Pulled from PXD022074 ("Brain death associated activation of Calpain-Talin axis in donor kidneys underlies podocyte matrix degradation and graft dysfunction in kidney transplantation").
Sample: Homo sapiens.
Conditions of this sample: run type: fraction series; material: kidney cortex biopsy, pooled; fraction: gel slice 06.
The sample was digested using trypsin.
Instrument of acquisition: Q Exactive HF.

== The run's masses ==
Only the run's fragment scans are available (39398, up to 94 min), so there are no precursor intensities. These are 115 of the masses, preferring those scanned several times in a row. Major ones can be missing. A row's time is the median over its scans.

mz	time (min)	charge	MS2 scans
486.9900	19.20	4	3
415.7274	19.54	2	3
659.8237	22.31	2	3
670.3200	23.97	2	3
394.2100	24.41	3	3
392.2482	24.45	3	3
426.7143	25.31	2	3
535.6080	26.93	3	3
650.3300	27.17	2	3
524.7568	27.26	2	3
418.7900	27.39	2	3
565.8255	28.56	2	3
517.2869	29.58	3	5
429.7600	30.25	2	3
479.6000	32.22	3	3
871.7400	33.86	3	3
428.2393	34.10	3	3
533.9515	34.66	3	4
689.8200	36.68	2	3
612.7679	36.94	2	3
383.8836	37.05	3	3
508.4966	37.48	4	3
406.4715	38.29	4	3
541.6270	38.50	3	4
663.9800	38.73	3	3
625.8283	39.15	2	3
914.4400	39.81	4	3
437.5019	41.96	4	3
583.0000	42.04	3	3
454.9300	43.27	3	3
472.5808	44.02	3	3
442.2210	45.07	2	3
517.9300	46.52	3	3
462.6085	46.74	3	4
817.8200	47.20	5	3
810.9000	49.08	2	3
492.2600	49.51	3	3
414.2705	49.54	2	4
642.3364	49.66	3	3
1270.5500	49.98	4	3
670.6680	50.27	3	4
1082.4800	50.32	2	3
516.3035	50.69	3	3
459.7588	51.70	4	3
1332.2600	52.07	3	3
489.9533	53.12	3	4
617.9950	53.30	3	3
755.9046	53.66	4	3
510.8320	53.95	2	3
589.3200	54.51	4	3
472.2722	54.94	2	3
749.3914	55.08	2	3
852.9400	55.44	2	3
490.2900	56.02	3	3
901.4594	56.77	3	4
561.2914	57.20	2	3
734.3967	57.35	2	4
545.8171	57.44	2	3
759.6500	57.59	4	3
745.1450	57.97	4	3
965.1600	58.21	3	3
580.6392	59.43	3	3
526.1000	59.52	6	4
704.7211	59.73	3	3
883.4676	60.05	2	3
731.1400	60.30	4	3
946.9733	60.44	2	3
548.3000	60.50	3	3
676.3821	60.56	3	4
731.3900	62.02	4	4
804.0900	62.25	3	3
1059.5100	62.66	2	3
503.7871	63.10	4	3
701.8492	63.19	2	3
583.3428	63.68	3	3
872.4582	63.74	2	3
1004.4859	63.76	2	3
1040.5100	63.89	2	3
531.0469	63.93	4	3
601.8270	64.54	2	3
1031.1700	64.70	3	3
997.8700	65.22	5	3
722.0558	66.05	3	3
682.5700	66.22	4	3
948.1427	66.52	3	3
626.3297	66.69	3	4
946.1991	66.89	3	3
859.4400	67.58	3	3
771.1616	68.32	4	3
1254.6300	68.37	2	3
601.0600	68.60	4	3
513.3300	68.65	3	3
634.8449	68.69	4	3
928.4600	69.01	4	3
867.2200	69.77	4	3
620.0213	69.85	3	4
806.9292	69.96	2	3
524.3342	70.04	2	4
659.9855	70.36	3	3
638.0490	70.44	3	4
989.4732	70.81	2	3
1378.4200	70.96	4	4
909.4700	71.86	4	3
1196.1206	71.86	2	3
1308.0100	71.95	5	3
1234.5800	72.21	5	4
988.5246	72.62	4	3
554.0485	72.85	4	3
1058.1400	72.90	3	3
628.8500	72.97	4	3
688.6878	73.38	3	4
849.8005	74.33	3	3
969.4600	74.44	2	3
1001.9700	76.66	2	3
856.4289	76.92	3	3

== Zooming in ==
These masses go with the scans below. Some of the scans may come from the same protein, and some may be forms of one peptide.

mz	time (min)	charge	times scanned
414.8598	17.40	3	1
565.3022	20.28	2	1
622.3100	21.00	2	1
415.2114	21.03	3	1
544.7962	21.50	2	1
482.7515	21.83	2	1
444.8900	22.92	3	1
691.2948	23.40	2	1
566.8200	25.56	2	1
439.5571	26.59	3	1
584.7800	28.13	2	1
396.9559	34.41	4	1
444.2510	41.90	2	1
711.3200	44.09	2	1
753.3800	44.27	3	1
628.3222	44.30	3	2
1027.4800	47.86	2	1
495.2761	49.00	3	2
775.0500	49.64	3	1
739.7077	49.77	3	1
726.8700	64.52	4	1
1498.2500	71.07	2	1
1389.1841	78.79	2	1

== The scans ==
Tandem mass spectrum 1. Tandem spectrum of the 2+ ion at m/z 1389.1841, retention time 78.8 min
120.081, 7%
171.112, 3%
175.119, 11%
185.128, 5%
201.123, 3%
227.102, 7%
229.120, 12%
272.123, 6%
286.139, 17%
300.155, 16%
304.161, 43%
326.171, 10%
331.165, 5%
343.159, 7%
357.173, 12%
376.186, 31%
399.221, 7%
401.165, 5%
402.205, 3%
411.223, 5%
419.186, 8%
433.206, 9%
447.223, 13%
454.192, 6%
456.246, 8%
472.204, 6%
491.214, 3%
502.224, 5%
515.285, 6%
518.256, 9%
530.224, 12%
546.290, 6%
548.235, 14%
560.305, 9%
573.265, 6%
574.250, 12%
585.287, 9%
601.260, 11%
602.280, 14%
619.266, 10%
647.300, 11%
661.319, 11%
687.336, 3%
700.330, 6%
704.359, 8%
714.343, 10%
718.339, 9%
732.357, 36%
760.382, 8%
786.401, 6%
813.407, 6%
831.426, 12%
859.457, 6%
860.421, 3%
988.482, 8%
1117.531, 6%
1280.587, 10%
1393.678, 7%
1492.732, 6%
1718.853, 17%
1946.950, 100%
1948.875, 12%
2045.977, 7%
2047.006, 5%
Annotated peaks: 175.119 y(1)+, 304.161 y(2)+, 419.186 y(3)+, 518.256 y(4)+, 647.300 y(5)+, 760.382 y(6)+, 859.457 y(7)+, 988.482 y(8)+, 1117.531 y(9)+, 1280.587 y(10)+, 1393.678 y(11)+, 1492.732 y(12)+, 1718.853 y(14)+, 1946.950 y(16)+, 2045.977 y(17)+, 286.139 b(3)+, 433.206 b(4)+, 548.235 b(5)+, 661.319 b(6)+, 732.357 b(7)+, 831.426 b(8)+, 530.224 b(5)-H2O+, 714.343 b(7)-H2O+, 813.407 b(8)-H2O+, 704.359 a(7)+, 171.112 internal AV, 185.128 internal LA, 201.123 internal DL-CO, 227.102 internal PE, 229.120 internal DL, 300.155 internal DLA, 326.171 internal PEV, 376.186 internal DLF, 399.221 internal DLAV, 447.223 internal FDLA, 491.214 internal DLFD, 120.081 imm F
Proposed sequence: GDLFDLAVPMPEVLYEEVLEVDER
Posterior probability: 99%
Protein: 5-oxoprolinase (OPLAH, O14841)

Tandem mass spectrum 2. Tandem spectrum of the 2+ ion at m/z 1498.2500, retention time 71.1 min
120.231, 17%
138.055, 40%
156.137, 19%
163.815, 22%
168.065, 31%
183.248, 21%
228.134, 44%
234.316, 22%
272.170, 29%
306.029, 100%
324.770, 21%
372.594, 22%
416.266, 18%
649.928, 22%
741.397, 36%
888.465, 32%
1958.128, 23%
Annotated peaks: 272.170 y(2)+, 741.397 y(7)+, 888.465 y(8)+, 228.134 b(2)+
Proposed sequence: VQISLSQGSAVFDFSGTGPEVFGNLNAPR picked at isotope +1
Posterior probability: 55%
Protein: 5-oxoprolinase (OPLAH, O14841), if the peptide is right

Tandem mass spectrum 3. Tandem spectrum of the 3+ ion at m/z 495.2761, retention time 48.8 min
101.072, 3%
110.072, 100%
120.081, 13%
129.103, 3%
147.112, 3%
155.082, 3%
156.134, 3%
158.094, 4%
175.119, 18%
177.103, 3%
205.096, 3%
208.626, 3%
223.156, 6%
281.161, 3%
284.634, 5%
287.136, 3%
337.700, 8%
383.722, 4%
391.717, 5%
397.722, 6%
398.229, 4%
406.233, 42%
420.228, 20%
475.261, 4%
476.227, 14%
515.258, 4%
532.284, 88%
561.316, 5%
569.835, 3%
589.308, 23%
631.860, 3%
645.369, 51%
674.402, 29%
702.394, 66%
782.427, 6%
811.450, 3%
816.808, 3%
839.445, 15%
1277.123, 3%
Annotated peaks: 175.119 y(1)+, 475.261 y(4)+, 532.284 y(5)+, 645.369 y(6)+, 782.427 y(7)+, 391.717 y(7)++, 205.096 b(2)+, 476.227 b(4)+, 589.308 b(5)+, 702.394 b(6)+, 839.445 b(7)+, 420.228 b(7)++, 158.094 y(1)-NH3+, 515.258 y(5)-NH3+, 631.860 y(11)-NH3++, 177.103 a(2)+, 561.316 a(5)+, 674.402 a(6)+, 287.136 internal GTQ, 101.072 imm Q, 110.072 imm H, 120.081 imm F
Proposed sequence: GFRDLLHIGTQAR
Posterior probability: 99%
Protein: 5-oxoprolinase (OPLAH, O14841)

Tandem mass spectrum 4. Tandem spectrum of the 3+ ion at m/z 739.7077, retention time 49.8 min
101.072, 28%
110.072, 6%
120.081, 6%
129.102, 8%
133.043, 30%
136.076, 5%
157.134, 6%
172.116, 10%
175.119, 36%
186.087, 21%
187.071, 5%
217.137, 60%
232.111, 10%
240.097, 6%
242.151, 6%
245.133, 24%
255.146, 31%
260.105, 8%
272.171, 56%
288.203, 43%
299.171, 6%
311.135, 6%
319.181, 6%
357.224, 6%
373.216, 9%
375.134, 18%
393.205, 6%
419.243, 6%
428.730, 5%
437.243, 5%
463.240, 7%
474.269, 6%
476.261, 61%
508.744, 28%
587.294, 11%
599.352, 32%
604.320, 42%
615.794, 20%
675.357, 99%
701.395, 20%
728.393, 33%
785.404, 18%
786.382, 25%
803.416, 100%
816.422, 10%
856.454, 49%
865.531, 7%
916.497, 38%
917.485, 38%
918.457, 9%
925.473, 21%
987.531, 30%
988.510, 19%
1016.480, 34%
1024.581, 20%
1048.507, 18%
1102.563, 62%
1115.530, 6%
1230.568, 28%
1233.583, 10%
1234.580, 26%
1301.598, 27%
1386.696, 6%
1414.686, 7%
Annotated peaks: 175.119 y(1)+, 272.171 y(2)+, 419.243 y(3)+, 476.261 y(4)+, 604.320 y(5)+, 675.357 y(6)+, 803.416 y(7)+, 916.497 y(8)+, 987.531 y(9)+, 1102.563 y(10)+, 357.224 b(3)+, 599.352 b(5)+, 728.393 b(6)+, 856.454 b(7)+, 428.730 b(7)++, 1016.480 b(8)+, 508.744 b(8)++, 1230.568 b(10)+, 615.794 b(10)++, 1414.686 b(12)+, 255.146 y(2)-NH3+, 587.294 y(5)-NH3+, 786.382 y(7)-NH3+, 1386.696 a(12)+, 186.087 internal QG, 187.071 internal DA, 232.111 internal C(+57.02)V-CO, 242.151 internal LQ, 260.105 internal C(+57.02)V, 375.134 internal C(+57.02)VD, 101.072 imm Q, 120.081 imm F, 133.043 imm C(cam)
Proposed sequence: LSRLEEQC(+57.02)VDALQAQGFPR
Posterior probability: 99%
Protein: 5-oxoprolinase (OPLAH, O14841)

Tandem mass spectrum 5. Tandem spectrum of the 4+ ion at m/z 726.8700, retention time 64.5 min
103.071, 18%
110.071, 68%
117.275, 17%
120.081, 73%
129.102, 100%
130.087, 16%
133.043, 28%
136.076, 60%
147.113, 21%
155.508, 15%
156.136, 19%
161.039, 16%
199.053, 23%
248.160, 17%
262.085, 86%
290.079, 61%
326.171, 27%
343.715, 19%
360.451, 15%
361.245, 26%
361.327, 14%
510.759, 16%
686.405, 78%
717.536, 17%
Annotated peaks: 147.113 y(1)+, 248.160 y(2)+, 361.245 y(3)+, 686.405 y(6)+, 290.079 b(2)+, 129.102 y(1)-H2O+, 130.087 y(1)-NH3+, 133.043 a(1)+, 262.085 a(2)+, 326.171 internal DPL, 110.071 imm H, 120.081 imm F, 136.076 imm Y
Proposed sequence: C(+57.02)EFDPLHTLLLKDYQSQEPLDLTK picked at isotope +1
Posterior probability: 55%
Protein: Cordon-bleu protein-like 1 (COBLL1, Q53SF7), if the peptide is right

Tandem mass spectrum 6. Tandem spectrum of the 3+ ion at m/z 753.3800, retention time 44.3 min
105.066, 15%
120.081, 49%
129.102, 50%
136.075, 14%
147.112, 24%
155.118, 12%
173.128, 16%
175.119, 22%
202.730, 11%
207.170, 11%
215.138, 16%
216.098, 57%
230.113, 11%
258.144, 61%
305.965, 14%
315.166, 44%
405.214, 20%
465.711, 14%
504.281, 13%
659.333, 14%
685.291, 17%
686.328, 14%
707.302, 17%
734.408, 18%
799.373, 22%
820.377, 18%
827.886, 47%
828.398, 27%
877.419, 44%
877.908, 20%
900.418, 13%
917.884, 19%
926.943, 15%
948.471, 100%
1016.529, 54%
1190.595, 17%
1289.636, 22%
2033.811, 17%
Annotated peaks: 147.112 y(1)+, 948.471 y(8)+, 686.328 y(13)++, 799.373 y(15)++, 827.886 y(16)++, 877.419 y(17)++, 926.943 y(18)++, 258.144 b(3)+, 405.214 b(4)+, 504.281 b(5)+, 129.102 y(1)-H2O+, 216.098 internal SAG, 120.081 imm F, 136.075 imm Y
Proposed sequence: SGLFVVGPESAGAHPGPAC(+57.02)YRK picked at isotope +1
Posterior probability: 90%
Protein: 5-oxoprolinase (OPLAH, O14841)

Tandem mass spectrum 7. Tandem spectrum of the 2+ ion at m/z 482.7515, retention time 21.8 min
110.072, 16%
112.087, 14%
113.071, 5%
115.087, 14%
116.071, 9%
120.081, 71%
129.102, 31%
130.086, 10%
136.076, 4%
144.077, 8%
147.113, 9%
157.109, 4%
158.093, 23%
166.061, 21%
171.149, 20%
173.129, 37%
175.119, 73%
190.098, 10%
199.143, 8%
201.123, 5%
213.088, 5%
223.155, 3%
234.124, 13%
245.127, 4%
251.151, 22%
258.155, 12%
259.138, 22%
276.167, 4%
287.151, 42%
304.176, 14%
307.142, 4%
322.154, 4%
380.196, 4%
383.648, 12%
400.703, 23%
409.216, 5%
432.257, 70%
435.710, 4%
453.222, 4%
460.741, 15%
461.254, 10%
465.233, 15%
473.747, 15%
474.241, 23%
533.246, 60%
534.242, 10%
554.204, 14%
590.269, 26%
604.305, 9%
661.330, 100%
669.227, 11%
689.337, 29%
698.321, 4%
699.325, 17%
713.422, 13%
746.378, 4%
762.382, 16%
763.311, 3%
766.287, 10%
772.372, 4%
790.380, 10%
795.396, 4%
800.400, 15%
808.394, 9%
Annotated peaks: 175.119 y(1)+, 276.167 y(2)+, 432.257 y(4)+, 604.305 y(6)+, 661.330 y(7)+, 409.216 y(8)++, 304.176 b(2)+, 533.246 b(5)+, 590.269 b(6)+, 689.337 b(7)+, 790.380 b(8)+, 157.109 y(1)-H2O+, 158.093 y(1)-NH3+, 258.155 y(2)-H2O+, 259.138 y(2)-NH3+, 800.400 y(8)-NH3+, 400.703 y(8)-NH3++, 287.151 b(2)-NH3+, 772.372 b(8)-H2O+, 473.747 p-H2O++, 474.241 p-NH3++, 173.129 internal VT-CO, 201.123 internal VT, 112.087 imm R-NH3, 120.081 imm F
Proposed sequence: FRGGDGVTR
Posterior probability: 99%
Protein: 5-oxoprolinase (OPLAH, O14841)

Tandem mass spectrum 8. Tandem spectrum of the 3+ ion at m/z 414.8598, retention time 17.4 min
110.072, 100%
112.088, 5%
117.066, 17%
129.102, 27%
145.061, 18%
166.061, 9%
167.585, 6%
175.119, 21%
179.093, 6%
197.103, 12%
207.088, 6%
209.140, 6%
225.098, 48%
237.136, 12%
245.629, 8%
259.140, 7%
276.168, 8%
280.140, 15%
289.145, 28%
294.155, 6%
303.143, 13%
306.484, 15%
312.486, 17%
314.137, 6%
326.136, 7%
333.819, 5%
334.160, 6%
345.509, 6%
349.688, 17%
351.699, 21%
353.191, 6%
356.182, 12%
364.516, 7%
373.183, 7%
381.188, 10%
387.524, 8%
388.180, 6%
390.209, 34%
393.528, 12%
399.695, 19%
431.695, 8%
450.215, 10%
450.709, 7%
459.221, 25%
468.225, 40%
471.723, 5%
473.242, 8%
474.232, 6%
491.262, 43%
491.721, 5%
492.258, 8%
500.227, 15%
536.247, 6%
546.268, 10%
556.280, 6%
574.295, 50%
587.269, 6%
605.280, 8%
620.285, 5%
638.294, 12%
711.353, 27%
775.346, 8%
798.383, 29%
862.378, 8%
Annotated peaks: 175.119 y(1)+, 276.168 y(2)+, 390.209 y(3)+, 491.262 y(4)+, 638.294 y(5)+, 775.346 y(6)+, 388.180 y(6)++, 862.378 y(7)+, 431.695 y(7)++, 500.227 y(8)++, 333.819 y(8)+++, 145.061 b(2)+, 381.188 b(4)+, 468.225 b(5)+, 605.280 b(6)+, 303.143 b(6)++, 259.140 y(2)-NH3+, 373.183 y(3)-NH3+, 473.242 y(4)-H2O+, 474.232 y(4)-NH3+, 574.295 y(5)-CH4SO+, 620.285 y(5)-H2O+, 711.353 y(6)-CH4SO+, 356.182 y(6)-CH4SO++, 798.383 y(7)-CH4SO+, 399.695 y(7)-CH4SO++, 450.215 b(5)-H2O+, 587.269 b(6)-H2O+, 117.066 a(2)+, 353.191 a(4)+, 393.528 p-CH4SO+++, 197.103 internal HS-CO, 207.088 internal HS-H2O, 209.140 internal VH-CO, 225.098 internal HS, 237.136 internal VH, 294.155 internal GVH, 110.072 imm H, 112.088 imm R-NH3
Proposed sequence: SGVHSHM(+15.99)TNTR
Posterior probability: 99%
Protein: 5-oxoprolinase (OPLAH, O14841)

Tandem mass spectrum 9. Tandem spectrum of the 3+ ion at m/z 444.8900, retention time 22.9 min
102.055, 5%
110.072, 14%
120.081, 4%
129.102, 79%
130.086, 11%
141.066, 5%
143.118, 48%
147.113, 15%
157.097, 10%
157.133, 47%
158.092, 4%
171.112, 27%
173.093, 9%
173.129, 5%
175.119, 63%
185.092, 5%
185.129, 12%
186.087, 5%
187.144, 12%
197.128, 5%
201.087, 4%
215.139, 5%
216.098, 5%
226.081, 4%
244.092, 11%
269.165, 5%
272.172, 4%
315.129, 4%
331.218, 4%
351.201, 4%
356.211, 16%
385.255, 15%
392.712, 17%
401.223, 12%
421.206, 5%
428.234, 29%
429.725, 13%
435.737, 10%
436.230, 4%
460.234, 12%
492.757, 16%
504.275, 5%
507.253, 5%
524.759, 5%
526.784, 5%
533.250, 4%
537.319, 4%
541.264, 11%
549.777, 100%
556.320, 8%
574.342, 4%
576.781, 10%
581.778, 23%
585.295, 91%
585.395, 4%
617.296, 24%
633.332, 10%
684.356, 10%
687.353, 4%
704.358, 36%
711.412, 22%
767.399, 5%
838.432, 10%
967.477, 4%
Annotated peaks: 175.119 y(1)+, 385.255 y(3)+, 351.201 y(5)++, 460.234 y(7)++, 524.759 y(8)++, 581.778 y(9)++, 617.296 y(10)++, 171.112 b(2)+, 158.092 y(1)-NH3+, 684.356 y(5)-NH3+, 428.234 y(7)-CH4SO++, 492.757 y(8)-CH4SO++, 549.777 y(9)-CH4SO++, 585.295 y(10)-CH4SO++, 143.118 a(2)+, 315.129 internal ANE, 102.055 imm E
Proposed sequence: VANEAM(+15.99)C(+57.02)RPIR
Posterior probability: 99%
Protein: 5-oxoprolinase (OPLAH, O14841)

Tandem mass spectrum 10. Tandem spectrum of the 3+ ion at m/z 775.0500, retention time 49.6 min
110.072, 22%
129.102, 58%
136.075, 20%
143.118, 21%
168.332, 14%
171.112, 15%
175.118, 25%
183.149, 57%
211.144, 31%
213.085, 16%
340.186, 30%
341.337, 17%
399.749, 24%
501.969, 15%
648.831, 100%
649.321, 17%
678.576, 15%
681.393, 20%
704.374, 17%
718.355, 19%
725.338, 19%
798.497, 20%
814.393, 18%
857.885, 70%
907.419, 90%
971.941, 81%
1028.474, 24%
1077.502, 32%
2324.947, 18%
Annotated peaks: 175.118 y(1)+, 798.497 y(7)+, 399.749 y(7)++, 648.831 y(11)++, 814.393 y(14)++, 857.885 y(15)++, 907.419 y(16)++, 971.941 y(17)++, 1028.474 y(18)++, 171.112 b(2)+, 143.118 a(2)+, 183.149 internal LP-CO, 211.144 internal LP, 340.186 internal PLE, 110.072 imm H
Proposed sequence: GLPLEVSSEDHMDDGSPIRLR
Posterior probability: 90%
Protein: 5-oxoprolinase (OPLAH, O14841)

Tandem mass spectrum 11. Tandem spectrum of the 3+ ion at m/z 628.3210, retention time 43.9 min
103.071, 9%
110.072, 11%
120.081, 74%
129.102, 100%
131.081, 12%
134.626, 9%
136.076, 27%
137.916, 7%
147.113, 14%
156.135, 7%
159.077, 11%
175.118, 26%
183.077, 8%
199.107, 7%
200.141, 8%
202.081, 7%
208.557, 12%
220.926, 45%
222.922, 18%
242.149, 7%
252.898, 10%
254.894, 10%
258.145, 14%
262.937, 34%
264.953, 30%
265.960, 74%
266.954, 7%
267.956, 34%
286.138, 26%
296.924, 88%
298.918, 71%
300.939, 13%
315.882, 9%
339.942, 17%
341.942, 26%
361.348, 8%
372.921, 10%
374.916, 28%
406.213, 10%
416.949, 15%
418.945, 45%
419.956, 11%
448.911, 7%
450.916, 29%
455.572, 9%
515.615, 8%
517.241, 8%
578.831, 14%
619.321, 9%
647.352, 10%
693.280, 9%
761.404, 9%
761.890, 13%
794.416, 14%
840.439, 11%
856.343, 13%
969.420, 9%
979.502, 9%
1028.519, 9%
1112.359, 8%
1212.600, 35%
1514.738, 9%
Annotated peaks: 147.113 y(1)+, 406.213 y(3)+, 647.352 y(5)+, 794.416 y(6)+, 1028.519 y(8)+, 1212.600 y(10)+, 159.077 b(2)+, 129.102 y(1)-H2O+, 258.145 y(2)-NH3+, 517.241 y(4)-NH3+, 761.404 y(13)-H2O++, 761.890 y(13)-NH3++, 131.081 a(2)+, 120.081 imm F
Proposed sequence: ASNAQAKPSSFFLQMQK
Posterior probability: 90%
Protein: Cordon-bleu protein-like 1 (COBLL1, Q53SF7)

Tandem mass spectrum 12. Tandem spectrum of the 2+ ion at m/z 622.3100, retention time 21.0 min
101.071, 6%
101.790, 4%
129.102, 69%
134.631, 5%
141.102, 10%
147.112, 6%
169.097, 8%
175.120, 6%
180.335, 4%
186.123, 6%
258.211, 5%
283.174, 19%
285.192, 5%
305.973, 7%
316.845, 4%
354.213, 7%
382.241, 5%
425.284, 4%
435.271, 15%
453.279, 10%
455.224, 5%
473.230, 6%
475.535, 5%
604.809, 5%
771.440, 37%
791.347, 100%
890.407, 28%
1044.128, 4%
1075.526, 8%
Annotated peaks: 175.120 y(1)+, 791.347 y(7)+, 890.407 y(8)+, 1075.526 y(10)+, 169.097 b(2)+, 354.213 b(4)+, 453.279 b(5)+, 435.271 b(5)-H2O+, 141.102 a(2)+, 425.284 a(5)+, 186.123 internal GK, 283.174 internal PGK, 285.192 internal GKV, 382.241 internal PGKV
Proposed sequence: APGKVPNC(+57.02)SGTR
Posterior probability: 90%
Protein: 5-oxoprolinase (OPLAH, O14841)

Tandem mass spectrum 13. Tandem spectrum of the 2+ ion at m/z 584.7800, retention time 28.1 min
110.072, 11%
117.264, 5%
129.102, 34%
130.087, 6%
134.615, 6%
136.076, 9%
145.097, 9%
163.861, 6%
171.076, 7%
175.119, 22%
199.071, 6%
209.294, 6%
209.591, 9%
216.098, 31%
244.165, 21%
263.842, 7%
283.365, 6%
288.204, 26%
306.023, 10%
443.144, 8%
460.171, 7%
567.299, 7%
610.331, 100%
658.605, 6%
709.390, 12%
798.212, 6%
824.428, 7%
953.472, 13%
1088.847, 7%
Annotated peaks: 175.119 y(1)+, 610.331 y(6)+, 709.390 y(7)+, 824.428 y(8)+, 953.472 y(9)+, 216.098 b(2)+, 460.171 b(4)+, 199.071 b(2)-NH3+, 443.144 b(4)-NH3+
Proposed sequence: TNEDVPSGPPR
Posterior probability: 90%
Protein: Receptor-type tyrosine-protein phosphatase delta (PTPRD, P23468)

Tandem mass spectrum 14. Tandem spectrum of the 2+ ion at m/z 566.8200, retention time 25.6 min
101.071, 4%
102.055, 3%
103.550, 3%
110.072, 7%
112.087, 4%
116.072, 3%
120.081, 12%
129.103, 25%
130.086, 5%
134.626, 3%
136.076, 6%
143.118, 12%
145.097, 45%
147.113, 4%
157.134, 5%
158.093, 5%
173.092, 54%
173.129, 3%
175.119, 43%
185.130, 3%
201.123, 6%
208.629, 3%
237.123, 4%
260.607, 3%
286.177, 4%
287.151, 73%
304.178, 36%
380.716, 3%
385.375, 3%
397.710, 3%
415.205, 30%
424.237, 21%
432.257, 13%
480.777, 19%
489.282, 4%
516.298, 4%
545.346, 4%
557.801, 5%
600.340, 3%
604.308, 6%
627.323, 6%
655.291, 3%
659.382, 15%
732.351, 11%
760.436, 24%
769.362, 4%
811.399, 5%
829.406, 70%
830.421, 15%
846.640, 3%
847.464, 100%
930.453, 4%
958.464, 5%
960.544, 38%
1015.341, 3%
Annotated peaks: 175.119 y(1)+, 432.257 y(3)+, 545.346 y(4)+, 659.382 y(5)+, 760.436 y(6)+, 380.716 y(6)++, 847.464 y(7)+, 424.237 y(7)++, 960.544 y(8)+, 480.777 y(8)++, 516.298 y(9)++, 173.092 b(2)+, 286.177 b(3)+, 158.093 y(1)-NH3+, 145.097 a(2)+, 157.134 internal AI-CO, 173.129 internal IS-CO, 185.130 internal AI, 201.123 internal IS, 102.055 imm E, 112.087 imm R-NH3
Proposed sequence: TAISTNIKER
Posterior probability: 99%
Protein: 5-oxoprolinase (OPLAH, O14841)

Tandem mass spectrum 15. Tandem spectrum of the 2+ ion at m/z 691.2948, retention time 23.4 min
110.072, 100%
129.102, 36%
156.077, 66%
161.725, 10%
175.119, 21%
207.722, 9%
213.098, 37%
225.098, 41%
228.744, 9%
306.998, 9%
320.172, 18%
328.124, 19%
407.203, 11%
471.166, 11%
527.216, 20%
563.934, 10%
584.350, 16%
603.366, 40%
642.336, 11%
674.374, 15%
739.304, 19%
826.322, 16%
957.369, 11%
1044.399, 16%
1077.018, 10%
Annotated peaks: 156.077 y(1)+, 213.098 y(2)+, 328.124 y(3)+, 527.216 y(5)+, 739.304 y(7)+, 826.322 y(8)+, 957.369 y(9)+, 1044.399 y(10)+, 320.172 b(3)-H2O+, 407.203 b(4)-H2O+, 225.098 internal SH, 110.072 imm H
Proposed sequence: LSHSMSPDAQDGH
Posterior probability: 99%
Protein: Cordon-bleu protein-like 1 (COBLL1, Q53SF7)

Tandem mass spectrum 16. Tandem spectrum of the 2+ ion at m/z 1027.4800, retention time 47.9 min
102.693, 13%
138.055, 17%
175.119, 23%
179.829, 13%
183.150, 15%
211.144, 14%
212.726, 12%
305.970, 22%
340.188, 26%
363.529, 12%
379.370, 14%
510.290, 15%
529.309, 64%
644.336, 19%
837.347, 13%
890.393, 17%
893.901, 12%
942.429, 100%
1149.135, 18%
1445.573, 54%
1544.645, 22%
Relative to scan 10, the neutral mass is about 269.18 Da lighter. The peaks in common include that scan's y(1)+. Shifted by that mass, divided by the ion's charge: scan 10's y(7)+ to 529.309 (y(5)+ here), y(17)++ to 837.347 (y(15)++ here), y(18)++ to 893.901 (y(16)++ here).
Annotated peaks: 175.119 y(1)+, 529.309 y(5)+, 644.336 y(6)+, 890.393 y(8)+, 1445.573 y(13)+, 1544.645 y(14)+, 837.347 y(15)++, 893.901 y(16)++, 942.429 y(17)++, 510.290 b(5)+, 183.150 internal LP-CO, 211.144 internal LP, 340.188 internal PLE
Proposed sequence: GLPLEVSSEDHMDDGSPIR
Posterior probability: 99%
Protein: 5-oxoprolinase (OPLAH, O14841)

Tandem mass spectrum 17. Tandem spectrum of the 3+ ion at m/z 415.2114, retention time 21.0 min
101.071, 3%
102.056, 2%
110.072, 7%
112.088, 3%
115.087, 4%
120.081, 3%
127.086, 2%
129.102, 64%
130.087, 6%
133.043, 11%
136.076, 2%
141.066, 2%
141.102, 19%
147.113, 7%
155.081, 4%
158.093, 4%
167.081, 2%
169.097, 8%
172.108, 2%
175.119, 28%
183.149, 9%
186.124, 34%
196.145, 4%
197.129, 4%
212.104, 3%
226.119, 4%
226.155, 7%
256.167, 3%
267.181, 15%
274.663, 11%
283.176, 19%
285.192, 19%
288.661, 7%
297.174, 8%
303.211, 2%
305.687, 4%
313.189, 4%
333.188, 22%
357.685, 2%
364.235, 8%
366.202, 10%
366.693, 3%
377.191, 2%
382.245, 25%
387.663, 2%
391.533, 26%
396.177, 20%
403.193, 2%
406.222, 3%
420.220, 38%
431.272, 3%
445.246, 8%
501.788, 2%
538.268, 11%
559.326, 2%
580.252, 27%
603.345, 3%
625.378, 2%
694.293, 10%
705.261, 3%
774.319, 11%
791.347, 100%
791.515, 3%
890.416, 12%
The same neutral mass as scan 12, at another charge and at about the same time. Shared peaks include scan 12's b(2)+, y(1)+, y(7)+ and y(8)+.
Annotated peaks: 175.119 y(1)+, 333.188 y(3)+, 420.220 y(4)+, 580.252 y(5)+, 694.293 y(6)+, 791.347 y(7)+, 396.177 y(7)++, 890.416 y(8)+, 538.268 y(10)++, 391.533 y(11)+++, 169.097 b(2)+, 226.119 b(3)+, 158.093 y(1)-NH3+, 403.193 y(4)-NH3+, 774.319 y(7)-NH3+, 387.663 y(7)-NH3++, 141.102 a(2)+, 127.086 internal PG-CO, 155.081 internal PG, 186.124 internal GK, 197.129 internal VP, 212.104 internal PN, 283.176 internal PGK, 285.192 internal GKV, 382.245 internal PGKV, 112.088 imm R-NH3, 133.043 imm C(cam)
Proposed sequence: APGKVPNC(+57.02)SGTR
Posterior probability: 99%
Protein: 5-oxoprolinase (OPLAH, O14841)

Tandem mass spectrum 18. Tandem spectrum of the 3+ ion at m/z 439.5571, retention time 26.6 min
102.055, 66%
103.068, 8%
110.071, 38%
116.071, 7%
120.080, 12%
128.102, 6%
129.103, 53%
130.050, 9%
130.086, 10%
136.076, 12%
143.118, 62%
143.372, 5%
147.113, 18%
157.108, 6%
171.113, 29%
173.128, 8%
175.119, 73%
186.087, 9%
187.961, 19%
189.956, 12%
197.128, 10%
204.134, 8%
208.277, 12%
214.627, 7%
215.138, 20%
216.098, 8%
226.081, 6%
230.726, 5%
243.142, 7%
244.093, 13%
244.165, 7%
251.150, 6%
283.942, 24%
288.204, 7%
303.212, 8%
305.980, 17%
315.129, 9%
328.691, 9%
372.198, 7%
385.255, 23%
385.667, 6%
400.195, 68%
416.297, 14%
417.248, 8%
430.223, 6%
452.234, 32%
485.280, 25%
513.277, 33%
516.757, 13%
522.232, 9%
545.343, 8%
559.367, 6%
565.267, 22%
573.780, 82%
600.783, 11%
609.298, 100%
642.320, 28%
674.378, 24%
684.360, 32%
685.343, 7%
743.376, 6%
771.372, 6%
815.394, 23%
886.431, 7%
Against scan 9, the neutral mass is about 16.00 Da lighter. Recurring here: scan 9's b(2)+, y(1)+ and y(3)+. Shifted by that mass, divided by the ion's charge: scan 9's y(7)++ to 452.234, y(8)++ to 516.757, y(9)++ to 573.780, y(10)++ to 609.298.
Annotated peaks: 175.119 y(1)+, 288.204 y(2)+, 385.255 y(3)+, 452.234 y(7)++, 516.757 y(8)++, 573.780 y(9)++, 609.298 y(10)++, 171.113 b(2)+, 157.108 y(1)-H2O+, 684.360 y(5)-NH3+, 815.394 y(6)-NH3+, 886.431 y(7)-NH3+, 565.267 y(9)-NH3++, 600.783 y(10)-NH3++, 143.118 a(2)+, 186.087 internal AN, 216.098 internal NE-CO, 226.081 internal NE-H2O, 244.093 internal NE, 315.129 internal ANE, 102.055 imm E
Proposed sequence: VANEAMC(+57.02)RPIR
Posterior probability: 99%
Protein: 5-oxoprolinase (OPLAH, O14841)

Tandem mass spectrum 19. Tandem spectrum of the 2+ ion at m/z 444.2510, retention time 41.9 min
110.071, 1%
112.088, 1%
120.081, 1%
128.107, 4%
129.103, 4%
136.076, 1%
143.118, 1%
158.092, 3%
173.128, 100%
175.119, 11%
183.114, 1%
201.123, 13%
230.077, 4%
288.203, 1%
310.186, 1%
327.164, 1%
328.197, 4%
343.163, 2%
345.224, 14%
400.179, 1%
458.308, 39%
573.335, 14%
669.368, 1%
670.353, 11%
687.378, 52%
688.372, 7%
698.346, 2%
Annotated peaks: 175.119 y(1)+, 288.203 y(2)+, 345.224 y(3)+, 458.308 y(4)+, 573.335 y(5)+, 687.378 y(6)+, 201.123 b(2)+, 158.092 y(1)-NH3+, 328.197 y(3)-NH3+, 669.368 y(6)-H2O+, 670.353 y(6)-NH3+, 183.114 b(2)-H2O+, 173.128 a(2)+, 230.077 internal ND, 343.163 internal LND, 400.179 internal NDLG, 112.088 imm R-NH3
Proposed sequence: SLNDLGLR
Posterior probability: 99%
Protein: Cordon-bleu protein-like 1 (COBLL1, Q53SF7)

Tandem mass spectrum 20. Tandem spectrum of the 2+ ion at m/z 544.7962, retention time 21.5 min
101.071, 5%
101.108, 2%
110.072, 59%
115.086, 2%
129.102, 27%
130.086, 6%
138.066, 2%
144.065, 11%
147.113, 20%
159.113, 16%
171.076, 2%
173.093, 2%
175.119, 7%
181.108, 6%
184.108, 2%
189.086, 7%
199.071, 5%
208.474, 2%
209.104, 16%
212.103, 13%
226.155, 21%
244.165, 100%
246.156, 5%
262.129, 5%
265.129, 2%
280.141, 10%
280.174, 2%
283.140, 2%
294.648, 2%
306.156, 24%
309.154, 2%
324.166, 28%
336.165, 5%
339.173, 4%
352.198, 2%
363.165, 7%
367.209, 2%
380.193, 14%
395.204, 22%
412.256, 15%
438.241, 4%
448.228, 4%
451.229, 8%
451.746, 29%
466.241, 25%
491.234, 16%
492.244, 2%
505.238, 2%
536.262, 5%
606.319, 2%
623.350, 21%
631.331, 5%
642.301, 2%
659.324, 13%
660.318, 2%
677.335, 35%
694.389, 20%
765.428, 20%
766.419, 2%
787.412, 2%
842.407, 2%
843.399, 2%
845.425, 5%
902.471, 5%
Annotated peaks: 147.113 y(1)+, 244.165 y(2)+, 412.256 y(4)+, 623.350 y(6)+, 694.389 y(7)+, 765.428 y(8)+, 451.746 y(9)++, 324.166 b(3)+, 395.204 b(4)+, 466.241 b(5)+, 677.335 b(7)+, 339.173 b(7)++, 845.425 b(9)+, 129.102 y(1)-H2O+, 130.086 y(1)-NH3+, 226.155 y(2)-H2O+, 606.319 y(6)-NH3+, 306.156 b(3)-H2O+, 448.228 b(5)-H2O+, 659.324 b(7)-H2O+, 159.113 a(2)+, 367.209 a(4)+, 181.108 internal HA-CO, 184.108 internal PN-CO, 209.104 internal HA, 212.103 internal PN, 280.141 internal HAA, 283.140 internal APN, 309.154 internal PNP, 380.193 internal APNP, 101.108 imm K, 110.072 imm H
Proposed sequence: SVHAAPNPAPK
Posterior probability: 99%
Protein: Cordon-bleu protein-like 1 (COBLL1, Q53SF7)

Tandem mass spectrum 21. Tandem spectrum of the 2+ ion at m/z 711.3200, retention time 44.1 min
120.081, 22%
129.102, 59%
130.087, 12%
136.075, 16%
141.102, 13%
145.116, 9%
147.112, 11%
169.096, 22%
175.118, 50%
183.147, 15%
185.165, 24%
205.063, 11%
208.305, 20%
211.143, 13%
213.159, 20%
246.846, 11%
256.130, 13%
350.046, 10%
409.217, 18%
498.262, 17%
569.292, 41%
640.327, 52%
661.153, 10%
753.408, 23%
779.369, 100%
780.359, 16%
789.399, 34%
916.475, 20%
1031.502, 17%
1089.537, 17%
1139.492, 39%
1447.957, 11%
Annotated peaks: 175.118 y(1)+, 569.292 y(4)+, 640.327 y(5)+, 753.408 y(6)+, 916.475 y(7)+, 1031.502 y(8)+, 205.063 b(2)+, 136.075 imm Y
Proposed sequence: M(+15.99)GDADYLAAWHR
Posterior probability: 99%
Protein: Protein deacetylase HDAC6 (HDAC6, Q9UBN7)

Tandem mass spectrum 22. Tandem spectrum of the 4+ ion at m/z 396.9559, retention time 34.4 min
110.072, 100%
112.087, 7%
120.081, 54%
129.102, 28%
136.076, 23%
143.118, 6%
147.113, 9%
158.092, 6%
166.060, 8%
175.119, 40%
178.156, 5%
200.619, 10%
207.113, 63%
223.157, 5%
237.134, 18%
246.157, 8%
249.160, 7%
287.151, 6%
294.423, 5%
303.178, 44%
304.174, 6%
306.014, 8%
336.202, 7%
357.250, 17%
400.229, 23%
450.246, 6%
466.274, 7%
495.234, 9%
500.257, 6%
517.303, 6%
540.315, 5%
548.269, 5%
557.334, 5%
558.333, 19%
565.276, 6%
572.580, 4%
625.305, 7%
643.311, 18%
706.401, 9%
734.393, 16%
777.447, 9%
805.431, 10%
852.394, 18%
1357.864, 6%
Annotated peaks: 175.119 y(1)+, 246.157 y(2)+, 303.178 y(3)+, 400.229 y(4)+, 200.619 y(4)++, 643.311 y(7)+, 805.431 b(7)+, 500.257 b(9)++, 158.092 y(1)-NH3+, 625.305 y(7)-H2O+, 548.269 y(11)-H2O++, 304.174 internal FR, 110.072 imm H, 112.087 imm R-NH3, 120.081 imm F, 136.076 imm Y
Proposed sequence: AFRPYGLHGGEPGAR
Posterior probability: 99%
Protein: 5-oxoprolinase (OPLAH, O14841)

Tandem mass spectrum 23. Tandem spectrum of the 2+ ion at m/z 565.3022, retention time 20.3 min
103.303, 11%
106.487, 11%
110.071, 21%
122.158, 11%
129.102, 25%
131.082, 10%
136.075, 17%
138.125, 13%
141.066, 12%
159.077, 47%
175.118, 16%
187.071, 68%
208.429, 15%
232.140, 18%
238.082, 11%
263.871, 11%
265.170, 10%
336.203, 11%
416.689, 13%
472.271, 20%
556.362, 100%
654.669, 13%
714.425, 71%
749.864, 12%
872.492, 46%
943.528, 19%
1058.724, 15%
Annotated peaks: 175.118 y(1)+, 232.140 y(2)+, 556.362 y(5)+, 714.425 y(7)+, 872.492 y(9)+, 943.528 y(10)+, 472.271 y(10)++, 187.071 b(2)+, 159.077 a(2)+
Proposed sequence: GEAGTGTPVKGR
Posterior probability: 99%
Protein: 5-oxoprolinase (OPLAH, O14841)

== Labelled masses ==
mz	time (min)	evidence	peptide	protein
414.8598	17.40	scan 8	SGVHSHM(+15.99)TNTR	OPLAH
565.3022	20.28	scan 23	GEAGTGTPVKGR	OPLAH
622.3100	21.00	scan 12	APGKVPNC(+57.02)SGTR	OPLAH
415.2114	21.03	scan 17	APGKVPNC(+57.02)SGTR	OPLAH
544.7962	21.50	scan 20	SVHAAPNPAPK	COBLL1
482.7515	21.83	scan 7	FRGGDGVTR	OPLAH
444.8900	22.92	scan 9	VANEAM(+15.99)C(+57.02)RPIR	OPLAH
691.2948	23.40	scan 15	LSHSMSPDAQDGH	COBLL1
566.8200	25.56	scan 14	TAISTNIKER	OPLAH
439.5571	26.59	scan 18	VANEAMC(+57.02)RPIR	OPLAH
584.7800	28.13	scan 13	TNEDVPSGPPR	PTPRD
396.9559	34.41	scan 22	AFRPYGLHGGEPGAR	OPLAH
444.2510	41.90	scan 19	SLNDLGLR	COBLL1
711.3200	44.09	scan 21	M(+15.99)GDADYLAAWHR	HDAC6
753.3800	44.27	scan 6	SGLFVVGPESAGAHPGPAC(+57.02)YRK picked at isotope +1	OPLAH
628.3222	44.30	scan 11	ASNAQAKPSSFFLQMQK	COBLL1
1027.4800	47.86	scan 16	GLPLEVSSEDHMDDGSPIR	OPLAH
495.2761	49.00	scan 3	GFRDLLHIGTQAR	OPLAH
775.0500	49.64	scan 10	GLPLEVSSEDHMDDGSPIRLR	OPLAH
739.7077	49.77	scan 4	LSRLEEQC(+57.02)VDALQAQGFPR	OPLAH
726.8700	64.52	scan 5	C(+57.02)EFDPLHTLLLKDYQSQEPLDLTK picked at isotope +1 (uncertain)	COBLL1, if the peptide is right
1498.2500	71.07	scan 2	VQISLSQGSAVFDFSGTGPEVFGNLNAPR picked at isotope +1 (uncertain)	OPLAH, if the peptide is right
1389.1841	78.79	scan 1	GDLFDLAVPMPEVLYEEVLEVDER	OPLAH

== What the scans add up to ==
- Scans 1, 3, 4, 6, 7, 8, 9, 10, 12, 14, 16, 17, 18, 22 and 23: 13 peptides of 5-oxoprolinase (OPLAH, O14841). These scans cover residues 103-139, 145-156, 364-385, 460-470, 551-569, 759-768, 903-914, 979-999, 1134-1144, 1174-1182 and 1200-1214 of its 1288 residues. Scan 2 may belong here too.
- Scans 11, 15, 19 and 20: 4 peptides of Cordon-bleu protein-like 1 (COBLL1, Q53SF7). These scans cover residues 204-211, 857-873, 887-897 and 1116-1128 of its 1128 residues. Scan 5 may belong here too.